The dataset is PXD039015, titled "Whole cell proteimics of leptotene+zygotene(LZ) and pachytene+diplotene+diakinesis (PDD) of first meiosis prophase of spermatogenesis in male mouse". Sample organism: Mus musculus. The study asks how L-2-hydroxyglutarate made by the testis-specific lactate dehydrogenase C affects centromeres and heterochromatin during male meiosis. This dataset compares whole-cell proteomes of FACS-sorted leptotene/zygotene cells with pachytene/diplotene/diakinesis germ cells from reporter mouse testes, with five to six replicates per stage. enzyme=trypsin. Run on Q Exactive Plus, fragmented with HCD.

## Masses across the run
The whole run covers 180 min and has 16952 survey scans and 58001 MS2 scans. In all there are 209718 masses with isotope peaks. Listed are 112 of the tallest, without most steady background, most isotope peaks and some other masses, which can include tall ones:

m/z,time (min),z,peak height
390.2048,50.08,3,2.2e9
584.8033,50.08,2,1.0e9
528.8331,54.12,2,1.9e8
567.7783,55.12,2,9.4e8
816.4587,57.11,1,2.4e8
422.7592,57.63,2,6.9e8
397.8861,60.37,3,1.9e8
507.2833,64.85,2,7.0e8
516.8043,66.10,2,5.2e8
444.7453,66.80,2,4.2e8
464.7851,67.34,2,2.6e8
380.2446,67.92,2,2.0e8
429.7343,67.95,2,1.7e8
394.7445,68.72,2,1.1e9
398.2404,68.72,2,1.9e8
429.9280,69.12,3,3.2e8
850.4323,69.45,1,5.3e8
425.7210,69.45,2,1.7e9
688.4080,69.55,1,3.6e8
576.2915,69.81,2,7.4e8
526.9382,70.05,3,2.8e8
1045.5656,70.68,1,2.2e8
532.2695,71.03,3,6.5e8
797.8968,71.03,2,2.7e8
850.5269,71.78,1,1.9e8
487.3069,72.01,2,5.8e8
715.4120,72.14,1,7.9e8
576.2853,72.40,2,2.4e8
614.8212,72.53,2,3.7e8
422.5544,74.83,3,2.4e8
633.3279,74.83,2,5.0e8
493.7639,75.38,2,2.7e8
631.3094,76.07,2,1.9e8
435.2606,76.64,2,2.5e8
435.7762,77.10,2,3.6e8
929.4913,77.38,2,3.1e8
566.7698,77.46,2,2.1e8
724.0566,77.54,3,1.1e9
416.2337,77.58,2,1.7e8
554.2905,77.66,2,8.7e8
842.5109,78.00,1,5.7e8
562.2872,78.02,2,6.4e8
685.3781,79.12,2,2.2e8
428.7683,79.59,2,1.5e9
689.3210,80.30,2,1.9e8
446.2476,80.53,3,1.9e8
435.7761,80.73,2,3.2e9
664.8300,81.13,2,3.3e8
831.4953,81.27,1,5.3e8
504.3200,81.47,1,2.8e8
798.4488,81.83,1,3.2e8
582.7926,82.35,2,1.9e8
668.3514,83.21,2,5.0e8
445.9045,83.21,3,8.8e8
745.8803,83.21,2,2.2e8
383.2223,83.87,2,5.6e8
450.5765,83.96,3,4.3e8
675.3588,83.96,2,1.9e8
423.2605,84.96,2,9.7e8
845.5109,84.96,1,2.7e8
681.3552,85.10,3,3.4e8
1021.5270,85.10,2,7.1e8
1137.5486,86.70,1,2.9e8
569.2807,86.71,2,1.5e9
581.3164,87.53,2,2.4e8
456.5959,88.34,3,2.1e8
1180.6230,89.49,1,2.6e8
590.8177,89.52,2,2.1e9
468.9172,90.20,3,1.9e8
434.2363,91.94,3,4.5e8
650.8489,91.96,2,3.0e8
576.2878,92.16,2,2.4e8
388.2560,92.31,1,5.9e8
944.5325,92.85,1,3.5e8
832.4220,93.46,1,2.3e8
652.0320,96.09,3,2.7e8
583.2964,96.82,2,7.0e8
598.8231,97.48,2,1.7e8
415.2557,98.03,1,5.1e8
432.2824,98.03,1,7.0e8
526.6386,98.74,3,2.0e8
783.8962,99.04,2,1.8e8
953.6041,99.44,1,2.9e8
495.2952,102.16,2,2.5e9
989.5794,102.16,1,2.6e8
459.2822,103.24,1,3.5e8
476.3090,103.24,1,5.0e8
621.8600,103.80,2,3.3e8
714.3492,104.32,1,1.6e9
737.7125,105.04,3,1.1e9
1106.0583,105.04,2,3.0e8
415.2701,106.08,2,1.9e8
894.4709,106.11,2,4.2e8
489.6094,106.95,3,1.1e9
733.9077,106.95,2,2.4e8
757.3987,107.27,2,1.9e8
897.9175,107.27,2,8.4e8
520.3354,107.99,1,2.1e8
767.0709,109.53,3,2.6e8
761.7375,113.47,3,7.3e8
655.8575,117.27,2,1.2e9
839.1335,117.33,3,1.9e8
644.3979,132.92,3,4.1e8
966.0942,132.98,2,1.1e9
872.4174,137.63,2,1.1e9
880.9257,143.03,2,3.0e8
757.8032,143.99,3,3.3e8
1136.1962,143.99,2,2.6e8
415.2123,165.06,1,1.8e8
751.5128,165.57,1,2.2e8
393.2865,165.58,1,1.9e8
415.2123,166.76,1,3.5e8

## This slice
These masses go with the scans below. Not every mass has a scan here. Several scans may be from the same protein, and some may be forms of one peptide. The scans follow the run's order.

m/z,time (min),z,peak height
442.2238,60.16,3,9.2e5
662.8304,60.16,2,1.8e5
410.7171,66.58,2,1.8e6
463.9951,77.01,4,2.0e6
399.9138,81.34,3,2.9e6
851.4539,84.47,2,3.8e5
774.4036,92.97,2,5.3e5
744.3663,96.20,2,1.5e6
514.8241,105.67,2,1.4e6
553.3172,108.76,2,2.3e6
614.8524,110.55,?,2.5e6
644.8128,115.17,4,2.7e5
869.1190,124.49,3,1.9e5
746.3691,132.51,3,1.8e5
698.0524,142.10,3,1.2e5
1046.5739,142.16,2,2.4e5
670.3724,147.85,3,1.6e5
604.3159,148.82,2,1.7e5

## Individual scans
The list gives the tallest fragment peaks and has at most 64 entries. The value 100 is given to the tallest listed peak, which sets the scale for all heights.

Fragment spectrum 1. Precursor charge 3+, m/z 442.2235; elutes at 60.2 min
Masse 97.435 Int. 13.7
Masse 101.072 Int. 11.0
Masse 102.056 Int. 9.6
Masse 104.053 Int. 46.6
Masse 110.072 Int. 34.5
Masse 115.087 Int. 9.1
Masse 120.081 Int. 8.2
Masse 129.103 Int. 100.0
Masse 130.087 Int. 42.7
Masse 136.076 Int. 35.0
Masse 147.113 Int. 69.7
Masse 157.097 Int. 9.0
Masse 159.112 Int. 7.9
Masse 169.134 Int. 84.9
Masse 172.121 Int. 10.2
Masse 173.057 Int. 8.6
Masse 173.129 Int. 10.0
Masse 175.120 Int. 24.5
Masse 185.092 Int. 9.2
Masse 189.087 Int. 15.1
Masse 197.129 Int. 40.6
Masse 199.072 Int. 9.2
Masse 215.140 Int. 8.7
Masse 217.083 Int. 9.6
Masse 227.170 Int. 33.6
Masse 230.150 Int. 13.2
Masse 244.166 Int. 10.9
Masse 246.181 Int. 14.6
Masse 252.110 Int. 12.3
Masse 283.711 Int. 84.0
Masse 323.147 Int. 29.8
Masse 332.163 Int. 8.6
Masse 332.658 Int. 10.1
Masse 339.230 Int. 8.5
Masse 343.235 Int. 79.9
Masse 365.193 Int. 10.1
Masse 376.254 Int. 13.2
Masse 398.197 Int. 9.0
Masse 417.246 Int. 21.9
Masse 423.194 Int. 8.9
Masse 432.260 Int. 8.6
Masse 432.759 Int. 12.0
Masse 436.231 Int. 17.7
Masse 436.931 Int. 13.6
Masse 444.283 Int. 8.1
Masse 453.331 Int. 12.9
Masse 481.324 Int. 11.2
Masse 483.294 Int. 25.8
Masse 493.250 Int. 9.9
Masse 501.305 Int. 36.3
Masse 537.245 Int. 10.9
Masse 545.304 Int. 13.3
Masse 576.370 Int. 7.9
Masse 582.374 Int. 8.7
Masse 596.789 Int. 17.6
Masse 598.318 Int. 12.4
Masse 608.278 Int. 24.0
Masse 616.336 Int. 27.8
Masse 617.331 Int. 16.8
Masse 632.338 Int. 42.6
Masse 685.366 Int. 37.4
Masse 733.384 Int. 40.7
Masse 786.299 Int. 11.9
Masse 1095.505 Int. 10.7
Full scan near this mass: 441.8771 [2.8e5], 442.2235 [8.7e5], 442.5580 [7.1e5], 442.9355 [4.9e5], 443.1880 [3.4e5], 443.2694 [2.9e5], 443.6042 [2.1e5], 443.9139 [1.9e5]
Best candidate: ANHLGDTDGTPVK (very high)
Source protein: TBC1 domain family member 1 (Tbc1d1, E9Q6L4)
Explained peaks: 110.072 Imm-H; 129.103 y1-H2O; 130.087 y1-NH3; 147.113 y1; 172.121 y3++; 246.181 y2; 323.147 b3; 343.235 y3; 365.193 internal-NHL; 436.231 b4; 444.283 y4; 483.294 y5-H2O; 493.250 b5; 501.305 y5; 598.318 y6-H2O; 608.278 b6; 616.336 y6
Likely also present: RKPVLTSQLER/3 at m/z 442.94, with 175.120 y1; 417.246 y3; 481.324 b4; 545.304 y4; 632.338 y5; 733.384 y6

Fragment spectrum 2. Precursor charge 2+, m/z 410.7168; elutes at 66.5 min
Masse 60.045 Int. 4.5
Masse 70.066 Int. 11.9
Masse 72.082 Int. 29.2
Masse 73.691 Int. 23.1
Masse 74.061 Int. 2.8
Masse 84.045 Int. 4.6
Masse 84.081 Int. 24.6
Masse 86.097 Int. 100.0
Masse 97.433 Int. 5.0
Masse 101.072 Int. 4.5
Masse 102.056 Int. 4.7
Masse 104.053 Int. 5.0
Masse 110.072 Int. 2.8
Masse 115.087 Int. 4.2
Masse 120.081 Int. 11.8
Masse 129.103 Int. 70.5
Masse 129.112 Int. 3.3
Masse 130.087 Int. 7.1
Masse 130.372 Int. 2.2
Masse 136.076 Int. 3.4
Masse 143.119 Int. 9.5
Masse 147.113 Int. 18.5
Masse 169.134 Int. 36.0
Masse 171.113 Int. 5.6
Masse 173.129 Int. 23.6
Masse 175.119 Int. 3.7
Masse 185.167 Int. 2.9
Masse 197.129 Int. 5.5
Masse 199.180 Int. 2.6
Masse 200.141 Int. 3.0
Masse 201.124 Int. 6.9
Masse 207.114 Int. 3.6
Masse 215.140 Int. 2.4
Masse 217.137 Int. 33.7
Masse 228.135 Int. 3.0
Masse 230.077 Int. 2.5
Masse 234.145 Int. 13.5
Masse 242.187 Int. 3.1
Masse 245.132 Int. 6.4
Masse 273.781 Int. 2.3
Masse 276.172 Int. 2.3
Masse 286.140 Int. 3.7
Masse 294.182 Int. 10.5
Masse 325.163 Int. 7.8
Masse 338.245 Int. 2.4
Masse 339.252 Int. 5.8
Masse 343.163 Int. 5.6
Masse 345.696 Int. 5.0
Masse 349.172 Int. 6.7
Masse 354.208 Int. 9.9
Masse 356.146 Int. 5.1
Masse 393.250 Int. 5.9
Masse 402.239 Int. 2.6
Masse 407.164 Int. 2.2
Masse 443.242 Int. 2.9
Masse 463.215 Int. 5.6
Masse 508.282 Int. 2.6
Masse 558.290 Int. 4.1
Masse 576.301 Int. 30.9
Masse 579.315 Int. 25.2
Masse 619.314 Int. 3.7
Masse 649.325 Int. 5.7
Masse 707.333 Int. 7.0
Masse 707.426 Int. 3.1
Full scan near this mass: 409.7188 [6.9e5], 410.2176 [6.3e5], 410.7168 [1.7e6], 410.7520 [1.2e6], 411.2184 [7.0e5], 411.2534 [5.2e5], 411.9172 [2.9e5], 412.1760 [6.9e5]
Best candidate: LMLNDSK (high); MLLNDSK (very low)
Different peptides fit this precursor.
Source protein: E3 ubiquitin-protein ligase UBR2 (Ubr2, Q6WKZ8)
Explained peaks, taking the likeliest candidate: 60.045 Imm-S; 84.081 Imm-K-NH3; 86.097 Imm-L/I; 104.053 Imm-M; 129.103 y1-H2O; 130.087 y1-NH3; 147.113 y1; 217.137 a2; 234.145 y2; 245.132 b2; 343.163 internal-LND; 349.172 y3; 463.215 y4; 558.290 y5-H2O; 576.301 y5; 707.333 y6

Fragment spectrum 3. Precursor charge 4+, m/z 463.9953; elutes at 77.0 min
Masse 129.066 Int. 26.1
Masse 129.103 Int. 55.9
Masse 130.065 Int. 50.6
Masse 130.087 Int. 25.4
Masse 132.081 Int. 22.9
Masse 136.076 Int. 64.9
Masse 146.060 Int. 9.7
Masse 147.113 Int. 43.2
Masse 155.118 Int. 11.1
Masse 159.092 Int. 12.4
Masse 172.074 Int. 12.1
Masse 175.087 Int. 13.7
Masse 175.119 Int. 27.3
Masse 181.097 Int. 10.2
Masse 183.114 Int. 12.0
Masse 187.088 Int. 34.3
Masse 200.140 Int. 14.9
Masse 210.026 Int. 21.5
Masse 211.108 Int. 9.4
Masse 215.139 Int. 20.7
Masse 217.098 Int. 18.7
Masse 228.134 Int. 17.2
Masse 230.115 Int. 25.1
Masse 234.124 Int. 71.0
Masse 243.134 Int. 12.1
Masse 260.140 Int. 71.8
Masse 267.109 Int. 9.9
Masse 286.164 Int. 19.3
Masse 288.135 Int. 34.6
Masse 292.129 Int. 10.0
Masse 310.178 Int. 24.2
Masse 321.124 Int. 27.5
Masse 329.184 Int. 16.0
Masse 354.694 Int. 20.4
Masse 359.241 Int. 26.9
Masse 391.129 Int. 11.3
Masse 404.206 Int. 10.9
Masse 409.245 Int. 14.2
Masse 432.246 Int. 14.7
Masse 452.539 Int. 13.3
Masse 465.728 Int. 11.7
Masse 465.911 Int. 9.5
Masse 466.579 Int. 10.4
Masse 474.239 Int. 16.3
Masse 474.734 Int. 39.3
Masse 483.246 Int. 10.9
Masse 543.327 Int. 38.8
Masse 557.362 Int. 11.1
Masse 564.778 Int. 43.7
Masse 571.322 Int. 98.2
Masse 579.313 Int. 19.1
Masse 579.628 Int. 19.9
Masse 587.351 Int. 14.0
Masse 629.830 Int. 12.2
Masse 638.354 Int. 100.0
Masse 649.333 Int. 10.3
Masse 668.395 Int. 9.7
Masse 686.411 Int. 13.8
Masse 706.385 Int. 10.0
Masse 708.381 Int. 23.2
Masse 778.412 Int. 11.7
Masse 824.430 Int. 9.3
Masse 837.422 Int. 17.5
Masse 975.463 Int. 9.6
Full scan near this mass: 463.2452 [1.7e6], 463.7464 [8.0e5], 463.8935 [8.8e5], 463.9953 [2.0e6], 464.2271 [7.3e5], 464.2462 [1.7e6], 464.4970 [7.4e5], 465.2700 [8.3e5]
Best candidate: VQVMHSSVAAHQNFGLK (high)
Source protein: E3 ubiquitin-protein ligase UBR2 (Ubr2, Q6WKZ8)
Explained peaks: 129.103 y1-H2O; 130.087 y1-NH3; 147.113 y1; 200.140 a2; 211.108 b2-NH3; 228.134 b2; 310.178 b3-NH3; 329.184 y9+++; 465.911 y13+++; 629.830 y12++; 706.385 y6
Likely also present: NFYQEHPDLAR/3 at m/z 463.89, with 175.119 y1; 359.241 y3; 571.322 y5; 708.381 y6; 837.422 y7

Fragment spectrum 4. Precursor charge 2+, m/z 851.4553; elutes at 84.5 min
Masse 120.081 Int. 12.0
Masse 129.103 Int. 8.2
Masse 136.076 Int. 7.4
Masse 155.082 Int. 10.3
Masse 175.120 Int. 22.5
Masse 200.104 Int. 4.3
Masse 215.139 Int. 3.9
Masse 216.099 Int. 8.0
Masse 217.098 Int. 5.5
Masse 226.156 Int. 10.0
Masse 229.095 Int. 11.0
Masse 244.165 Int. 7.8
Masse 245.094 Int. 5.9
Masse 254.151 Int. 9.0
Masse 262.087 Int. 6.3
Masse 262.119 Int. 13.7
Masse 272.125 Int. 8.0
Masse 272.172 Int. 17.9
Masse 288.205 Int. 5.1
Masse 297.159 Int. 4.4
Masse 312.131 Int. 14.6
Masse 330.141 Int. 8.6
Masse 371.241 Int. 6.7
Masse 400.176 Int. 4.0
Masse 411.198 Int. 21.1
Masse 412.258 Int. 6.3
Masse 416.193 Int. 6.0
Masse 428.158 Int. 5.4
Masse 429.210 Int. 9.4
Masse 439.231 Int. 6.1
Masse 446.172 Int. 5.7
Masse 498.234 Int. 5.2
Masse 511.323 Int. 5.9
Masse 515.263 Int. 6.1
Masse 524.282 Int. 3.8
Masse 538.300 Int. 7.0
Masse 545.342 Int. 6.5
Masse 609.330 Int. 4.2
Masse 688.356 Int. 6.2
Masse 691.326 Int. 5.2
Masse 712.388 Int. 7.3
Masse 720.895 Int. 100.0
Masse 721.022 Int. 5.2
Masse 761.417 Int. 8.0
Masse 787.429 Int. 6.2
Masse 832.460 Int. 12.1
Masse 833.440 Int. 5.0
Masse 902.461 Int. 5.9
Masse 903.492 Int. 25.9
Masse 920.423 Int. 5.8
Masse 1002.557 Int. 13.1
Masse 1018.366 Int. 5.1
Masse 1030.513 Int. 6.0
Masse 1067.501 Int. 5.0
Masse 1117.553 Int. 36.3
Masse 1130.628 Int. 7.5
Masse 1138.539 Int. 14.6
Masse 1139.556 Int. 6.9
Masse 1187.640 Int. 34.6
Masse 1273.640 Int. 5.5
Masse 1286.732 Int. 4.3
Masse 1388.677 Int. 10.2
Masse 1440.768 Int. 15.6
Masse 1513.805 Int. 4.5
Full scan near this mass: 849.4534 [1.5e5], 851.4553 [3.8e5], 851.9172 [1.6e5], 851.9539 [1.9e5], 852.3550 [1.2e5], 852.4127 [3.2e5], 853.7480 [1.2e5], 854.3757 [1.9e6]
Best candidate: FNPGVGQVAATDEIKR (very high)
Source protein: E3 ubiquitin-protein ligase UBR2 (Ubr2, Q6WKZ8)
Explained peaks: 120.081 Imm-F; 155.082 internal-PG; 175.120 y1; 245.094 b2-NH3; 254.151 internal-PGV; 262.119 b2; 416.193 b4; 439.231 internal-PGVGQ; 498.234 b5-NH3; 515.263 b5; 538.300 internal-PGVGQV; 545.342 y4; 712.388 y14-NH3++; 720.895 y14++; 761.417 y6; 832.460 y7; 903.492 y8; 1002.557 y9; 1130.628 y10; 1139.556 b12-H2O; 1187.640 y11; 1440.768 y14

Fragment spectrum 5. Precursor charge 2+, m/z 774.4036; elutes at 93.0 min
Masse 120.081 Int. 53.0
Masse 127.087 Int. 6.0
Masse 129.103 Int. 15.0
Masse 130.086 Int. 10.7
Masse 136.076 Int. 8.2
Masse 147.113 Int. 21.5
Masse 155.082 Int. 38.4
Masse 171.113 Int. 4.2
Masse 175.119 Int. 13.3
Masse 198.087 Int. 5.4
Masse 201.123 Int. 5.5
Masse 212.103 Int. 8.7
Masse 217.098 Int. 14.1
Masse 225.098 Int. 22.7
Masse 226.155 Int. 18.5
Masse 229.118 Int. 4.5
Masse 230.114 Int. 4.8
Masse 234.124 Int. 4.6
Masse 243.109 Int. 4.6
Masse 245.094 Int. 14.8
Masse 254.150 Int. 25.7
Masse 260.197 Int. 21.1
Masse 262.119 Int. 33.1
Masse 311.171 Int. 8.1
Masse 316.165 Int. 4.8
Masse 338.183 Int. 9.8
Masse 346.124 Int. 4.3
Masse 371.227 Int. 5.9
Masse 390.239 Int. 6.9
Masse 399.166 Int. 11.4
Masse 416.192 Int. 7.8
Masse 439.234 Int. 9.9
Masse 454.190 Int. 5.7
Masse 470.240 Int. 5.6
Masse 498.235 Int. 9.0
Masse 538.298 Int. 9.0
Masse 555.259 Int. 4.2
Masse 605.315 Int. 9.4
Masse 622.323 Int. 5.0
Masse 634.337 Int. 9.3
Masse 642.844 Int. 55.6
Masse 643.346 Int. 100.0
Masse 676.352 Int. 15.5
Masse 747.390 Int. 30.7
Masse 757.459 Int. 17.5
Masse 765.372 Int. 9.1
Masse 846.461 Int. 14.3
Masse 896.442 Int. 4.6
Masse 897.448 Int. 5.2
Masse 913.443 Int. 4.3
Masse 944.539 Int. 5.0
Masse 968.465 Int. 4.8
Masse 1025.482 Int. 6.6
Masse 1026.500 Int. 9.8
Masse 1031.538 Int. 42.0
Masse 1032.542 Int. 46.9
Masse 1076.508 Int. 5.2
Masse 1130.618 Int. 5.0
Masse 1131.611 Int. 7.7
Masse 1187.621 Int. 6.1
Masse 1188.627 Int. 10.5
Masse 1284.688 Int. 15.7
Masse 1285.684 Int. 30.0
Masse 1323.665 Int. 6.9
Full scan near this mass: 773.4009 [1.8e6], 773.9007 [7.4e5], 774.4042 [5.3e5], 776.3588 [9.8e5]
Best candidate: FNPGVGQVAATDEIK isolated at M+2 (very high)
Source protein: E3 ubiquitin-protein ligase UBR2 (Ubr2, Q6WKZ8)
Explained peaks: 120.081 Imm-F; 127.087 internal-PG-CO; 129.103 y1-H2O; 130.086 y1-NH3; 147.113 y1; 155.082 internal-PG; 171.113 internal-VA; 212.103 internal-NP; 234.124 a2; 245.094 b2-NH3; 254.150 internal-PGV; 260.197 y2; 262.119 b2; 311.171 internal-PGVG; 346.124 internal-TDE; 371.227 y3-H2O; 399.166 b4-NH3; 416.192 b4; 439.234 internal-PGVGQ; 498.235 b5-NH3; 538.298 internal-PGVGQV; 555.259 b6-NH3; 605.315 y5; 634.337 y13-NH3++; 642.844 y13++; 643.346 y13++ 13C; 676.352 y6; 747.390 y7; 846.461 y8; 1031.538 y10; 1032.542 y10 13C; 1187.621 y12; 1188.627 y12 13C; 1284.688 y13; 1285.684 y13 13C

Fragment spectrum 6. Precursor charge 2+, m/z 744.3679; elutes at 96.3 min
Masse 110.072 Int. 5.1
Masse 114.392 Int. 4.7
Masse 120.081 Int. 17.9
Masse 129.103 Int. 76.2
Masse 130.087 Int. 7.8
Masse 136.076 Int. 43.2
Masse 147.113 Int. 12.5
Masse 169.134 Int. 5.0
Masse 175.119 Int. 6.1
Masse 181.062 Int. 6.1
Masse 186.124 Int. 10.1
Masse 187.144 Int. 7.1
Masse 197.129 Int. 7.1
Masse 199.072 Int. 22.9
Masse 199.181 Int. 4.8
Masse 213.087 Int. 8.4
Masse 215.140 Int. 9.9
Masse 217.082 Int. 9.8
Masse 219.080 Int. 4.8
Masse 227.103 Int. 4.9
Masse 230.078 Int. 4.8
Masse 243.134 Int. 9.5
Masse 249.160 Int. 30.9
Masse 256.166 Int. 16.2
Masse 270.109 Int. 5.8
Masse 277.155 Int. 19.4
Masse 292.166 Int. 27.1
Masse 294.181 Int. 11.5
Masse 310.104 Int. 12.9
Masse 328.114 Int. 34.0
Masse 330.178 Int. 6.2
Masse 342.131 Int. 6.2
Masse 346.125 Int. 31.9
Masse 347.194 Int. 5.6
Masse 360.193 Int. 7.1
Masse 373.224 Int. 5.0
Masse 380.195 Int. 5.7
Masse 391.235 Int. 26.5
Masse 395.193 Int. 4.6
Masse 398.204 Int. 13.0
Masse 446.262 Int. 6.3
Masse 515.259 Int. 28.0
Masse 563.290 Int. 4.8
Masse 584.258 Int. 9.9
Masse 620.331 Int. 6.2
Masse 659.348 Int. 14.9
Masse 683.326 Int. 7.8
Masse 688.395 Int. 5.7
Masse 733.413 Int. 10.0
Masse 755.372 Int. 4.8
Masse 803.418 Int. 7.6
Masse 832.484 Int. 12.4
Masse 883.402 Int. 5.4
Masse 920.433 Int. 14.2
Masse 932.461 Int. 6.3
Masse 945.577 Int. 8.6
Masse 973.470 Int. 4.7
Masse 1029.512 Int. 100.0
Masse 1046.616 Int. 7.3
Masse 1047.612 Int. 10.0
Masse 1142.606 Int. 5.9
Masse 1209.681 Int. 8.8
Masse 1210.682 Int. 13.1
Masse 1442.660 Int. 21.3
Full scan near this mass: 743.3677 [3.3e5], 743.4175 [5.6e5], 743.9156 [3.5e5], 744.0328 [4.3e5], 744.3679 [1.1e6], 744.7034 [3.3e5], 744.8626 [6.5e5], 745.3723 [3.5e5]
Best candidate: ESELPEDLEVAEK (high)
Source protein: E3 ubiquitin-protein ligase UBR2 (Ubr2, Q6WKZ8)
Explained peaks: 129.103 y1-H2O; 130.087 y1-NH3; 147.113 y1; 199.072 b2-H2O; 217.082 b2; 328.114 b3-H2O; 342.131 internal-PED; 346.125 b3; 347.194 y3; 446.262 y4; 515.259 y9++; 563.290 y10-NH3++; 584.258 internal-PEDLE; 683.326 internal-PEDLEV; 688.395 y6; 803.418 y7; 932.461 y8; 1029.512 y9; 1142.606 y10

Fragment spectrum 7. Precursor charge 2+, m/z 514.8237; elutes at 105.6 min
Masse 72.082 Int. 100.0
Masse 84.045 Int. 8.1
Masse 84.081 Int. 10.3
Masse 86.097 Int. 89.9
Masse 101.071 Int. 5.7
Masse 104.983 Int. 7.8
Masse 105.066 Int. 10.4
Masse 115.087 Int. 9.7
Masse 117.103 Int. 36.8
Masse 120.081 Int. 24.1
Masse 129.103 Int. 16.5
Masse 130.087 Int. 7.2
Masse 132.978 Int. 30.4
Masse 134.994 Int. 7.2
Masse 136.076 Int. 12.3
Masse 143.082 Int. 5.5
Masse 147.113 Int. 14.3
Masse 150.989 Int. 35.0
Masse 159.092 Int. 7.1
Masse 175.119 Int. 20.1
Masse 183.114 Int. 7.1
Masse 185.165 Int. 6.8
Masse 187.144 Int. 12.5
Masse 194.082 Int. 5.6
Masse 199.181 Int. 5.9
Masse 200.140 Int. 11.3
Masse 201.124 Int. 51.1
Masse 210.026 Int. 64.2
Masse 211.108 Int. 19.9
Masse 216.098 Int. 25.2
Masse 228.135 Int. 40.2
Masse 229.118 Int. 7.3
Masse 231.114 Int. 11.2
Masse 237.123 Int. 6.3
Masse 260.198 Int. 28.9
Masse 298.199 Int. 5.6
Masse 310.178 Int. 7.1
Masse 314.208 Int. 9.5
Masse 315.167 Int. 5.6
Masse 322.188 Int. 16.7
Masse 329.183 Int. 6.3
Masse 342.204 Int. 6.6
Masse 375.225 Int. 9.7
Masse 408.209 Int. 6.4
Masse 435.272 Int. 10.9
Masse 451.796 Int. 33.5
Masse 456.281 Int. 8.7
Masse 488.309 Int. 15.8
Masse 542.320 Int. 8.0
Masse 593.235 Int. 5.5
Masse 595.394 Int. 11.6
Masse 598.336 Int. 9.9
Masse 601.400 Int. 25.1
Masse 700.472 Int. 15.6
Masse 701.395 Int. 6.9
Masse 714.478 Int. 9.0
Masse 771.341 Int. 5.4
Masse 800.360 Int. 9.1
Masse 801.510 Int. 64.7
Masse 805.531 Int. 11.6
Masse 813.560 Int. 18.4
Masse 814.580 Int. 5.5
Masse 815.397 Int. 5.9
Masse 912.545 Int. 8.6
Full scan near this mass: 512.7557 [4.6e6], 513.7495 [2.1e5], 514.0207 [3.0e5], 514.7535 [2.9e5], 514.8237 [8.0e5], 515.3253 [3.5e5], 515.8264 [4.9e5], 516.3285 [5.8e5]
Best candidate: VQSLILDLK (very high)
Source protein: E3 ubiquitin-protein ligase UBR2 (Ubr2, Q6WKZ8)
Explained peaks: 72.082 Imm-V; 84.045 Imm-Q-NH3; 84.081 Imm-K-NH3; 86.097 Imm-L/I; 101.071 Imm-Q; 129.103 y1-H2O; 130.087 y1-NH3; 147.113 y1; 183.114 internal-SL-H2O; 200.140 a2; 201.124 internal-SL; 211.108 b2-NH3; 216.098 internal-QS; 228.135 b2; 229.118 internal-LD; 260.198 y2; 314.208 internal-SLI; 315.167 b3; 329.183 internal-QSL; 342.204 internal-ILD; 375.225 y3; 456.281 y8-H2O++; 488.309 y4; 601.400 y5; 714.478 y6; 801.510 y7; 912.545 y8-NH3

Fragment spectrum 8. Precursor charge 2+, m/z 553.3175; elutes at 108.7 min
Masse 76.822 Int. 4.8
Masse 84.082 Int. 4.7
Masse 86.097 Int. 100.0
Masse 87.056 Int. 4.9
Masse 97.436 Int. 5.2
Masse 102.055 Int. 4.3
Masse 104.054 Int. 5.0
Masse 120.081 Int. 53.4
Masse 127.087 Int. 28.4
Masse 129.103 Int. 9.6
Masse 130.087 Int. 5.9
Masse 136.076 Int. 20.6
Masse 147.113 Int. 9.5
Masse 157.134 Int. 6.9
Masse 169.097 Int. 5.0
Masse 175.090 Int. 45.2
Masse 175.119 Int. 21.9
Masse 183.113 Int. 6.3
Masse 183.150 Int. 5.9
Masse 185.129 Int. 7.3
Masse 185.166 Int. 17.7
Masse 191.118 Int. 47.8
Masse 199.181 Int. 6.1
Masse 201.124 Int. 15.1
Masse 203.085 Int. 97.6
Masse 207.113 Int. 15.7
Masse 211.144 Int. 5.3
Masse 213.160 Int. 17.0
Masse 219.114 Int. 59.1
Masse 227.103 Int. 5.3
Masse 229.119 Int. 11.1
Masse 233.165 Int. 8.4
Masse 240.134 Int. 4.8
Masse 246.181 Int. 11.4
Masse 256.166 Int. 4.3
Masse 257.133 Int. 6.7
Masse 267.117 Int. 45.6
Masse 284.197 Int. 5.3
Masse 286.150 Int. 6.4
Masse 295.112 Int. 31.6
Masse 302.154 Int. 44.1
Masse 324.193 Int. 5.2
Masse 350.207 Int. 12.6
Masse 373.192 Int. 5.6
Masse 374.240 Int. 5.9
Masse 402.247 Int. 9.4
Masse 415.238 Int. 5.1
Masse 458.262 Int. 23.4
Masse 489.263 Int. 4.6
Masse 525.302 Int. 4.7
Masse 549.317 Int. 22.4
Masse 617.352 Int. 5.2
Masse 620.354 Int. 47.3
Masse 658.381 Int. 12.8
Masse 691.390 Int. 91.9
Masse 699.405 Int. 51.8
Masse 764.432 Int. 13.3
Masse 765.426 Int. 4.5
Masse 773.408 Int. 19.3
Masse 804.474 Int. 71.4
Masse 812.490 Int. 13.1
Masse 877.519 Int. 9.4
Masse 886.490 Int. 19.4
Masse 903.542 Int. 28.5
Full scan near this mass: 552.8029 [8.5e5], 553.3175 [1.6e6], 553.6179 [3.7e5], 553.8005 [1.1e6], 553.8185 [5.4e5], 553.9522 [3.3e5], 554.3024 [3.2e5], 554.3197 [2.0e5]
Best candidate: AMVLAAFVQR (very high)
Source protein: E3 ubiquitin-protein ligase UBR2 (Ubr2, Q6WKZ8)
Explained peaks: 86.097 Imm-L/I; 104.054 Imm-M; 120.081 Imm-F; 157.134 internal-LA-CO; 175.090 a2; 175.119 y1; 185.129 internal-LA; 185.166 internal-VL-CO; 191.118 internal-AF-CO; 203.085 b2; 213.160 internal-VL; 219.114 internal-AF; 256.166 internal-LAA; 284.197 internal-VLA; 286.150 y2-NH3; 302.154 b3; 402.247 y3; 415.238 b4; 549.317 y4; 620.354 y5; 691.390 y6; 804.474 y7; 903.542 y8

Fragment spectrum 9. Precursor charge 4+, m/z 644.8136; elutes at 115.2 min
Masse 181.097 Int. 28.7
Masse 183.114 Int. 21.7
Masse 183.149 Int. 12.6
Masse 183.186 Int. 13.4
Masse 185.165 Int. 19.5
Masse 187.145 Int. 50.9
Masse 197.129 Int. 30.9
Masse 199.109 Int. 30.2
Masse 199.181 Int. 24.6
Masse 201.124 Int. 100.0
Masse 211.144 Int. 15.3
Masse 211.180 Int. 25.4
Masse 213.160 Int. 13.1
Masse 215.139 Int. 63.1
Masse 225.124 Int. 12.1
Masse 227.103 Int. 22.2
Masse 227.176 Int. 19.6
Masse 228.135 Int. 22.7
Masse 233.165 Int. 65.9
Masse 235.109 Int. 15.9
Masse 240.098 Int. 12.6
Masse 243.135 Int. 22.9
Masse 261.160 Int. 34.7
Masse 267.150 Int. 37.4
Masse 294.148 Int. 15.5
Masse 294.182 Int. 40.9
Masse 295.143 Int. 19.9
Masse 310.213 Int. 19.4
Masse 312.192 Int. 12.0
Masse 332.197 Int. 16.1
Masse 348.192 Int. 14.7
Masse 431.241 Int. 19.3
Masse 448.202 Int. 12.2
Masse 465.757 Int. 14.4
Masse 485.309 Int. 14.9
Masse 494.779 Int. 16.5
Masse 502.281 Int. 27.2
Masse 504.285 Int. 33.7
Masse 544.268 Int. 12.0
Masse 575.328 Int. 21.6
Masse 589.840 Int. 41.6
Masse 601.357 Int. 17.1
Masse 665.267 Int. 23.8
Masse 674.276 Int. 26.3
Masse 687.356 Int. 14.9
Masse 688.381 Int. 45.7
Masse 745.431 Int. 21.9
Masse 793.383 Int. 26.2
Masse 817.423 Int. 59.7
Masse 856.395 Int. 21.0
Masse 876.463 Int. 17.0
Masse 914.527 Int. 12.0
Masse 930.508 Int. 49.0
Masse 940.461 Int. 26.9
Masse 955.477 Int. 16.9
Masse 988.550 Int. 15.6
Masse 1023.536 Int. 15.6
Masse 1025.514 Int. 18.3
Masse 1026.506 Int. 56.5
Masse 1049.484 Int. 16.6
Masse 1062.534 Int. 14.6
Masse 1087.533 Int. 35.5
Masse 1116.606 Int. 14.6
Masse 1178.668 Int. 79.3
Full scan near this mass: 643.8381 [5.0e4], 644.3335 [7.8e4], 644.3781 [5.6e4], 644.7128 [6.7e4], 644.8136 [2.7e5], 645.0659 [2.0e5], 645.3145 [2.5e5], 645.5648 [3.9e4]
Best candidate: SLPEDENKETGMESVIESVAHFK (high)
Source protein: E3 ubiquitin-protein ligase UBR2 (Ubr2, Q6WKZ8)
Explained peaks: 183.114 b2-H2O; 201.124 b2; 294.182 y2; 431.241 y3; 465.757 y8++; 502.281 y4; 688.381 y6; 817.423 y7; 930.508 y8; 1116.606 y10

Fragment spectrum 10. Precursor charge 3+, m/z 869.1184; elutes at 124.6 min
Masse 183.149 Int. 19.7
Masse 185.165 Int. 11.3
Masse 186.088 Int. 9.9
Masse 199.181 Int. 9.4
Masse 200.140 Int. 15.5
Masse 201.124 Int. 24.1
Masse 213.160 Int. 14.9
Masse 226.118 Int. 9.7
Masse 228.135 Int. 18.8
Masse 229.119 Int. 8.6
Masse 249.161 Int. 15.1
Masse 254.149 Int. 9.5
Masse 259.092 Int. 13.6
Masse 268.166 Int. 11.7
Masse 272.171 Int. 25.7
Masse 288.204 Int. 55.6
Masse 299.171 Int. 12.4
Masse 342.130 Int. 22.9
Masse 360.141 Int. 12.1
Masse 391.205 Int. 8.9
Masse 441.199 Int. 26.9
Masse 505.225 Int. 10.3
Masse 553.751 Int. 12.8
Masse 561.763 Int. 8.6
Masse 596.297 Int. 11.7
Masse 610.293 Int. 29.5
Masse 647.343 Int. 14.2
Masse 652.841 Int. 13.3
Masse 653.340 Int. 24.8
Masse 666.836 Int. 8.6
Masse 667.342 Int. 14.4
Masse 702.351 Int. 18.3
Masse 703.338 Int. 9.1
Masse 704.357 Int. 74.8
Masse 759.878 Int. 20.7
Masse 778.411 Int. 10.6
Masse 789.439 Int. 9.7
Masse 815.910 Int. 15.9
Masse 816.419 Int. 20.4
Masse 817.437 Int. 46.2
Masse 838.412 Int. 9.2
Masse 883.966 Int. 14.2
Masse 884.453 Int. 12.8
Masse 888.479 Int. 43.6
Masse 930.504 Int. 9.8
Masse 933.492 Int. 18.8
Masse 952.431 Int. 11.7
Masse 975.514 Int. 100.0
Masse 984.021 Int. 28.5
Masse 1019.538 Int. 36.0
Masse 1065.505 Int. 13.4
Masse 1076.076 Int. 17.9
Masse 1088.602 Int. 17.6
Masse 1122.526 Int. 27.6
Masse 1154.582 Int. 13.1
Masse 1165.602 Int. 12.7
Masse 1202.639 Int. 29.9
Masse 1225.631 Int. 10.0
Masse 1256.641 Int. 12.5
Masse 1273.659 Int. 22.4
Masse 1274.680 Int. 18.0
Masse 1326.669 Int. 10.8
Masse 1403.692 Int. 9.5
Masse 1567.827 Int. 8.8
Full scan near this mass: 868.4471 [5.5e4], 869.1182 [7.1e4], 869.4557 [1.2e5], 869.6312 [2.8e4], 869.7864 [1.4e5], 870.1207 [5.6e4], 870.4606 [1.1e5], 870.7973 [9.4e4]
Best candidate: IPGLEHASMEGPIANLSALGTEELR (very high)
Source protein: Cilia- and flagella-associated protein 36 (Cfap36, Q8C6E0)
Explained peaks: 183.149 a2; 186.088 internal-AN; 200.140 internal-NL-CO; 201.124 internal-LS; 228.135 internal-NL; 259.092 internal-EE; 268.166 b3; 288.204 y2; 299.171 internal-IAN; 342.130 internal-TEE-H2O; 360.141 internal-TEE; 561.763 b11++; 610.293 b12++; 647.343 b6; 666.836 b13++; 702.351 b14++; 704.357 y6; 815.910 b16++; 817.437 y7; 888.479 y8; 975.514 y9; 1065.505 b10; 1088.602 y10; 1122.526 b11; 1202.639 y11; 1256.641 y12-NH3; 1273.659 y12; 1403.692 b14

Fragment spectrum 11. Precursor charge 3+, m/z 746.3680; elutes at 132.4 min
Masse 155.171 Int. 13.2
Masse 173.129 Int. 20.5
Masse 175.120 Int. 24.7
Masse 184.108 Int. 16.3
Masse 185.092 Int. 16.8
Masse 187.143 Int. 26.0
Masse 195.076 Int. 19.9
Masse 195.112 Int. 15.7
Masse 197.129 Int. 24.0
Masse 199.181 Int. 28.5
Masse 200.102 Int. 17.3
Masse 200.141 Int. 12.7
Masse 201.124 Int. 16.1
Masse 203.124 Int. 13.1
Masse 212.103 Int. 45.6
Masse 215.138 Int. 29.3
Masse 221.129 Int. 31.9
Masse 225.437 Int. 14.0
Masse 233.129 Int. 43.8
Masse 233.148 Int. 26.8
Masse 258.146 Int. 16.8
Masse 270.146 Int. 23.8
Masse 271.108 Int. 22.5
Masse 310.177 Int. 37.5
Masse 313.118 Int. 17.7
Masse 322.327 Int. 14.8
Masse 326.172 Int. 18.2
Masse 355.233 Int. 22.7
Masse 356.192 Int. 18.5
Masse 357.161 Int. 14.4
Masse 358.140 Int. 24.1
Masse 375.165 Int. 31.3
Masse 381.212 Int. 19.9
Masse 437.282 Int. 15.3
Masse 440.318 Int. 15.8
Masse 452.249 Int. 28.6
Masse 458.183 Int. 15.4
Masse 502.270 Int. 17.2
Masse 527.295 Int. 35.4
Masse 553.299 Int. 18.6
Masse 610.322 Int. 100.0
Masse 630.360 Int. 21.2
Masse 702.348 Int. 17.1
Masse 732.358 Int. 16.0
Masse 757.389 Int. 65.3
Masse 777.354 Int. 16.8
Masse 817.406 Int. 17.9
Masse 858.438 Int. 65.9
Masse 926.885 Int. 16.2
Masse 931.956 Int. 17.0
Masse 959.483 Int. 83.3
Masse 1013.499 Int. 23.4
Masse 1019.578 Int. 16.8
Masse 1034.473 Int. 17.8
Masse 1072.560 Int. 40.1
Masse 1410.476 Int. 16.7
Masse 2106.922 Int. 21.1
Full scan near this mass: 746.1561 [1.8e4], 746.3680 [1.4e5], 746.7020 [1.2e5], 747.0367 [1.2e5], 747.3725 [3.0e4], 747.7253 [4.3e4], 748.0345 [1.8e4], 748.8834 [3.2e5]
Best candidate: NPYSDSIKEMLTTFGTAAYK (very high)
Source protein: E3 ubiquitin-protein ligase UBR2 (Ubr2, Q6WKZ8)
Explained peaks: 173.129 internal-SI-CO; 184.108 a2; 187.143 internal-LT-CO; 195.076 b2-NH3; 197.129 internal-LT-H2O; 201.124 internal-SI; 212.103 b2; 215.138 internal-LT; 258.146 internal-KE; 310.177 y2; 357.161 b3-H2O; 358.140 b3-NH3; 375.165 b3; 381.212 y3; 452.249 y4; 502.270 internal-IKEM; 553.299 y5; 610.322 y6; 757.389 y7; 777.354 b7; 858.438 y8; 931.956 y17++; 959.483 y9; 1013.499 y18++; 1034.473 b9; 1072.560 y10

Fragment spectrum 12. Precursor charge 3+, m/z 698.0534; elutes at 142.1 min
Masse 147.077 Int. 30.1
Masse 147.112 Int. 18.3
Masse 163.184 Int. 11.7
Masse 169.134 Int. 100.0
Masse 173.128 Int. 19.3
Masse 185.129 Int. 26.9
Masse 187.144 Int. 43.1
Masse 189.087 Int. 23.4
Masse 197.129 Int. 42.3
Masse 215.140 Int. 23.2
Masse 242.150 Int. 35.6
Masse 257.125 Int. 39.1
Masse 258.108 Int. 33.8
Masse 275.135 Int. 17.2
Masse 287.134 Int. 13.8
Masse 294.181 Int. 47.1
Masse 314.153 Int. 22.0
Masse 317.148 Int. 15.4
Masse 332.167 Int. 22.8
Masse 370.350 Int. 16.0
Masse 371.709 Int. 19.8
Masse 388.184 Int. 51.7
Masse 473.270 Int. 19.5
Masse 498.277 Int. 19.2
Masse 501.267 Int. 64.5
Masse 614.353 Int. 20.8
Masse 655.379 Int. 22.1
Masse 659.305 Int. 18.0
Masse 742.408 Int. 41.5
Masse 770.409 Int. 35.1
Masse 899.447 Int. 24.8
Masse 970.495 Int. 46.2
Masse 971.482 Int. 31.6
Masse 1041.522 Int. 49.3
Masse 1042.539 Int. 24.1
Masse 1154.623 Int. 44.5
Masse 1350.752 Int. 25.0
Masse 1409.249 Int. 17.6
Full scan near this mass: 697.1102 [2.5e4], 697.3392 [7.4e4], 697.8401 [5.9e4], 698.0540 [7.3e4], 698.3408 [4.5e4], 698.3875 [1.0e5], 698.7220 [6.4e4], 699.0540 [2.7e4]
Best candidate: TSQAILQPVLAAEDFTIFK (very high)
Source protein: Cilia- and flagella-associated protein 36 (Cfap36, Q8C6E0)
Explained peaks: 147.112 y1; 169.134 internal-PV-CO; 185.129 internal-AI; 187.144 internal-TI-CO; 189.087 b2; 197.129 internal-PV; 215.140 internal-TI; 242.150 internal-LQ; 287.134 internal-SQA; 294.181 y2; 317.148 b3; 388.184 b4; 473.270 a5; 501.267 b5; 614.353 b6; 655.379 y5; 742.408 b7; 770.409 y6; 899.447 y7; 970.495 y8; 1041.522 y9; 1154.623 y10; 1350.752 y12

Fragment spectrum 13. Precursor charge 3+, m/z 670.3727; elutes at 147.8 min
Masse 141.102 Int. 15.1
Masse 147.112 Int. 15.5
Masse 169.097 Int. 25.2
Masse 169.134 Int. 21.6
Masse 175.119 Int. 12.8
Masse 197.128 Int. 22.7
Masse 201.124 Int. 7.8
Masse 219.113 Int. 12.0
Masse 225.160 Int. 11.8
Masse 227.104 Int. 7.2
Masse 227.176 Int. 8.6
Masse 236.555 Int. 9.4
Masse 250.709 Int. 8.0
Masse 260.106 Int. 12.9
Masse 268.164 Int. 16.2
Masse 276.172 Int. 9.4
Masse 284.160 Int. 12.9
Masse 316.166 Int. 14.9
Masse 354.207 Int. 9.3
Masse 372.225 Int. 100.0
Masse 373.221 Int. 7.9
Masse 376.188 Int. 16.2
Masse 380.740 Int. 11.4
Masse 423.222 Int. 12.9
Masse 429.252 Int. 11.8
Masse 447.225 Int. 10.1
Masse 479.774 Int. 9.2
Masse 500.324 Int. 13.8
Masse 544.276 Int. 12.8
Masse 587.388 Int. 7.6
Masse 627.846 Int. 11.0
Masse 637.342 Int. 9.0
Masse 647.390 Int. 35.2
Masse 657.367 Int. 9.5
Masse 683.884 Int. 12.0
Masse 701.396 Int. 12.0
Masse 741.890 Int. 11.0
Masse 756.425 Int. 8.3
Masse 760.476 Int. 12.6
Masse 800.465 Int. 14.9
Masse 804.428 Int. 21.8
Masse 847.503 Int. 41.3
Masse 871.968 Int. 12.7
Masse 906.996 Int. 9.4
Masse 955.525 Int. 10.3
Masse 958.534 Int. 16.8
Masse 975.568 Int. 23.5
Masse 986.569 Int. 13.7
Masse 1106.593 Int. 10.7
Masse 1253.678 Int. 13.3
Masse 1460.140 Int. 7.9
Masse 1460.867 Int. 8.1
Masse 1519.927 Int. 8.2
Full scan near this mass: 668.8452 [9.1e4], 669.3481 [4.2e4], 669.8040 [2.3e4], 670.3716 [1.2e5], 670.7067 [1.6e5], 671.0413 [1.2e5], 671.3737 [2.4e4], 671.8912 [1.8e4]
Best candidate: VPAFLDLFMQSLFKPGAK (very high)
Source protein: Negative elongation factor D (Nelfcd, Q922L6)
Explained peaks: 141.102 internal-PA-CO; 147.112 y1; 169.097 internal-PA; 169.134 a2; 197.128 b2; 201.124 y2-NH3; 219.113 internal-AF; 260.106 internal-MQ; 268.164 b3; 276.172 internal-FK; 316.166 internal-PAF; 372.225 y4; 376.188 internal-FLD; 380.740 y7++; 429.252 internal-PAFL; 447.225 internal-AFLD; 479.774 y9-NH3++; 500.324 y5; 544.276 internal-PAFLD; 647.390 y6; 657.367 internal-PAFLDL; 683.884 y12++; 756.425 b7; 760.476 y7; 847.503 y8; 906.996 y16++; 955.525 y17++; 958.534 y9-NH3; 975.568 y9; 1106.593 y10; 1253.678 y11

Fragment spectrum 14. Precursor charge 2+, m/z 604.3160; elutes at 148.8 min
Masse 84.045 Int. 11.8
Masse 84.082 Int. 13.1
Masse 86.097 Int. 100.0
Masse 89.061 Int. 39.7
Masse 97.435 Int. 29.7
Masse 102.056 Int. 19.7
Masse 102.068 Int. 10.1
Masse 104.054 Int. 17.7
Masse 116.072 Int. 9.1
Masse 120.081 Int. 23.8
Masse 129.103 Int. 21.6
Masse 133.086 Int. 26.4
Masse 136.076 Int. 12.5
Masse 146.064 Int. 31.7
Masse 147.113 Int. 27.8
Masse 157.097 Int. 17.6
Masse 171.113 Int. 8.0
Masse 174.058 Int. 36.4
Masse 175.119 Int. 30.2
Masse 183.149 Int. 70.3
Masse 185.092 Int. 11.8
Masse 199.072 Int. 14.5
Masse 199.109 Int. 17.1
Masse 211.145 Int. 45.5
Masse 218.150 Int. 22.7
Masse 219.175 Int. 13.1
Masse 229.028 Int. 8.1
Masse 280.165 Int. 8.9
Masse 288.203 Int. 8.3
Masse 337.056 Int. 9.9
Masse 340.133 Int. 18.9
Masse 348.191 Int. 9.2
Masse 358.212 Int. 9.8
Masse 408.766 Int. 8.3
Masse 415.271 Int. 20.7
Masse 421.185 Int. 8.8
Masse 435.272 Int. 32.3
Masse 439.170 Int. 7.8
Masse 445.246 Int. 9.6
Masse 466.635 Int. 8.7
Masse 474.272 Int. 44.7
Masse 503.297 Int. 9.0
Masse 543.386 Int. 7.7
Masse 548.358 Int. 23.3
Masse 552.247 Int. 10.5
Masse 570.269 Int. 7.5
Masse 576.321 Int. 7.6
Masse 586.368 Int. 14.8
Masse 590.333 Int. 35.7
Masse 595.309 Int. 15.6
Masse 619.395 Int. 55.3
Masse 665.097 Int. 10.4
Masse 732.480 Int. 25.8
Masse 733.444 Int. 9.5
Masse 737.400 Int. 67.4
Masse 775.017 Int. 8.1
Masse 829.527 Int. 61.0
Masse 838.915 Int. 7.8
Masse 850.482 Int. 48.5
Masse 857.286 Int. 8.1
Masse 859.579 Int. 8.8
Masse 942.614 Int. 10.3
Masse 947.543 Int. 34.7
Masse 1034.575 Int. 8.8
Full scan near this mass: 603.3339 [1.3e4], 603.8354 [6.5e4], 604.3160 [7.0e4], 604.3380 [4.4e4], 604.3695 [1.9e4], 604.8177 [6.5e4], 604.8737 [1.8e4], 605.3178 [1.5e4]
Best candidate: [Acetyl]-MSPLFSWVAK (very high)
Source protein: TBC1 domain family member 1 (Tbc1d1, E9Q6L4)
Explained peaks: 84.082 Imm-K-NH3; 86.097 Imm-L/I; 104.054 Imm-M; 120.081 Imm-F; 129.103 y1-H2O; 146.064 a1; 147.113 y1; 174.058 b1; 218.150 y2; 340.133 b3-H2O; 348.191 internal-LFS; 358.212 internal-PLF; 421.185 internal-FSW; 445.246 internal-SPLF; 474.272 y8++; 503.297 y4; 590.333 y5; 595.309 p-H2O++; 737.400 y6; 850.482 y7; 947.543 y8; 1034.575 y9

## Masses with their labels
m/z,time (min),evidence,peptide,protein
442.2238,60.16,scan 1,ANHLGDTDGTPVK,Tbc1d1
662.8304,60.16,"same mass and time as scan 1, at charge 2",ANHLGDTDGTPVK,Tbc1d1
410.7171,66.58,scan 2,LMLNDSK,Ubr2
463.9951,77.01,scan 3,VQVMHSSVAAHQNFGLK,Ubr2
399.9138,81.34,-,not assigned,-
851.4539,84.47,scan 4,FNPGVGQVAATDEIKR,Ubr2
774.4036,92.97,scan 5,FNPGVGQVAATDEIK isolated at M+2,Ubr2
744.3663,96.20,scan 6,ESELPEDLEVAEK,Ubr2
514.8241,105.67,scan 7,VQSLILDLK,Ubr2
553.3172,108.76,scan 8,AMVLAAFVQR,Ubr2
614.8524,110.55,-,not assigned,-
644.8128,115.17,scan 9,SLPEDENKETGMESVIESVAHFK,Ubr2
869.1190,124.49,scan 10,IPGLEHASMEGPIANLSALGTEELR,Cfap36
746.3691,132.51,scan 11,NPYSDSIKEMLTTFGTAAYK,Ubr2
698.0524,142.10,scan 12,TSQAILQPVLAAEDFTIFK,Cfap36
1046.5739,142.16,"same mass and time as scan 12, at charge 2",TSQAILQPVLAAEDFTIFK,Cfap36
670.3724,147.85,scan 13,VPAFLDLFMQSLFKPGAK,Nelfcd
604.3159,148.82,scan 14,[Acetyl]-MSPLFSWVAK,Tbc1d1

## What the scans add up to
- Scans 1 and 14: 2 peptides of TBC1 domain family member 1 (Tbc1d1, E9Q6L4). These scans cover residues 1-10 and 508-520 of its 1033 residues.
- Scans 2, 3, 4, 5, 6, 7, 8, 9 and 11: 9 peptides of E3 ubiquitin-protein ligase UBR2 (Ubr2, Q6WKZ8). These scans cover residues 211-223, 300-316, 355-361, 474-482, 765-780, 799-821, 1123-1132 and 1295-1314 of its 1755 residues.
- Scans 10 and 12: 2 peptides of Cilia- and flagella-associated protein 36 (Cfap36, Q8C6E0). These scans cover residues 92-110 and 247-271 of its 343 residues.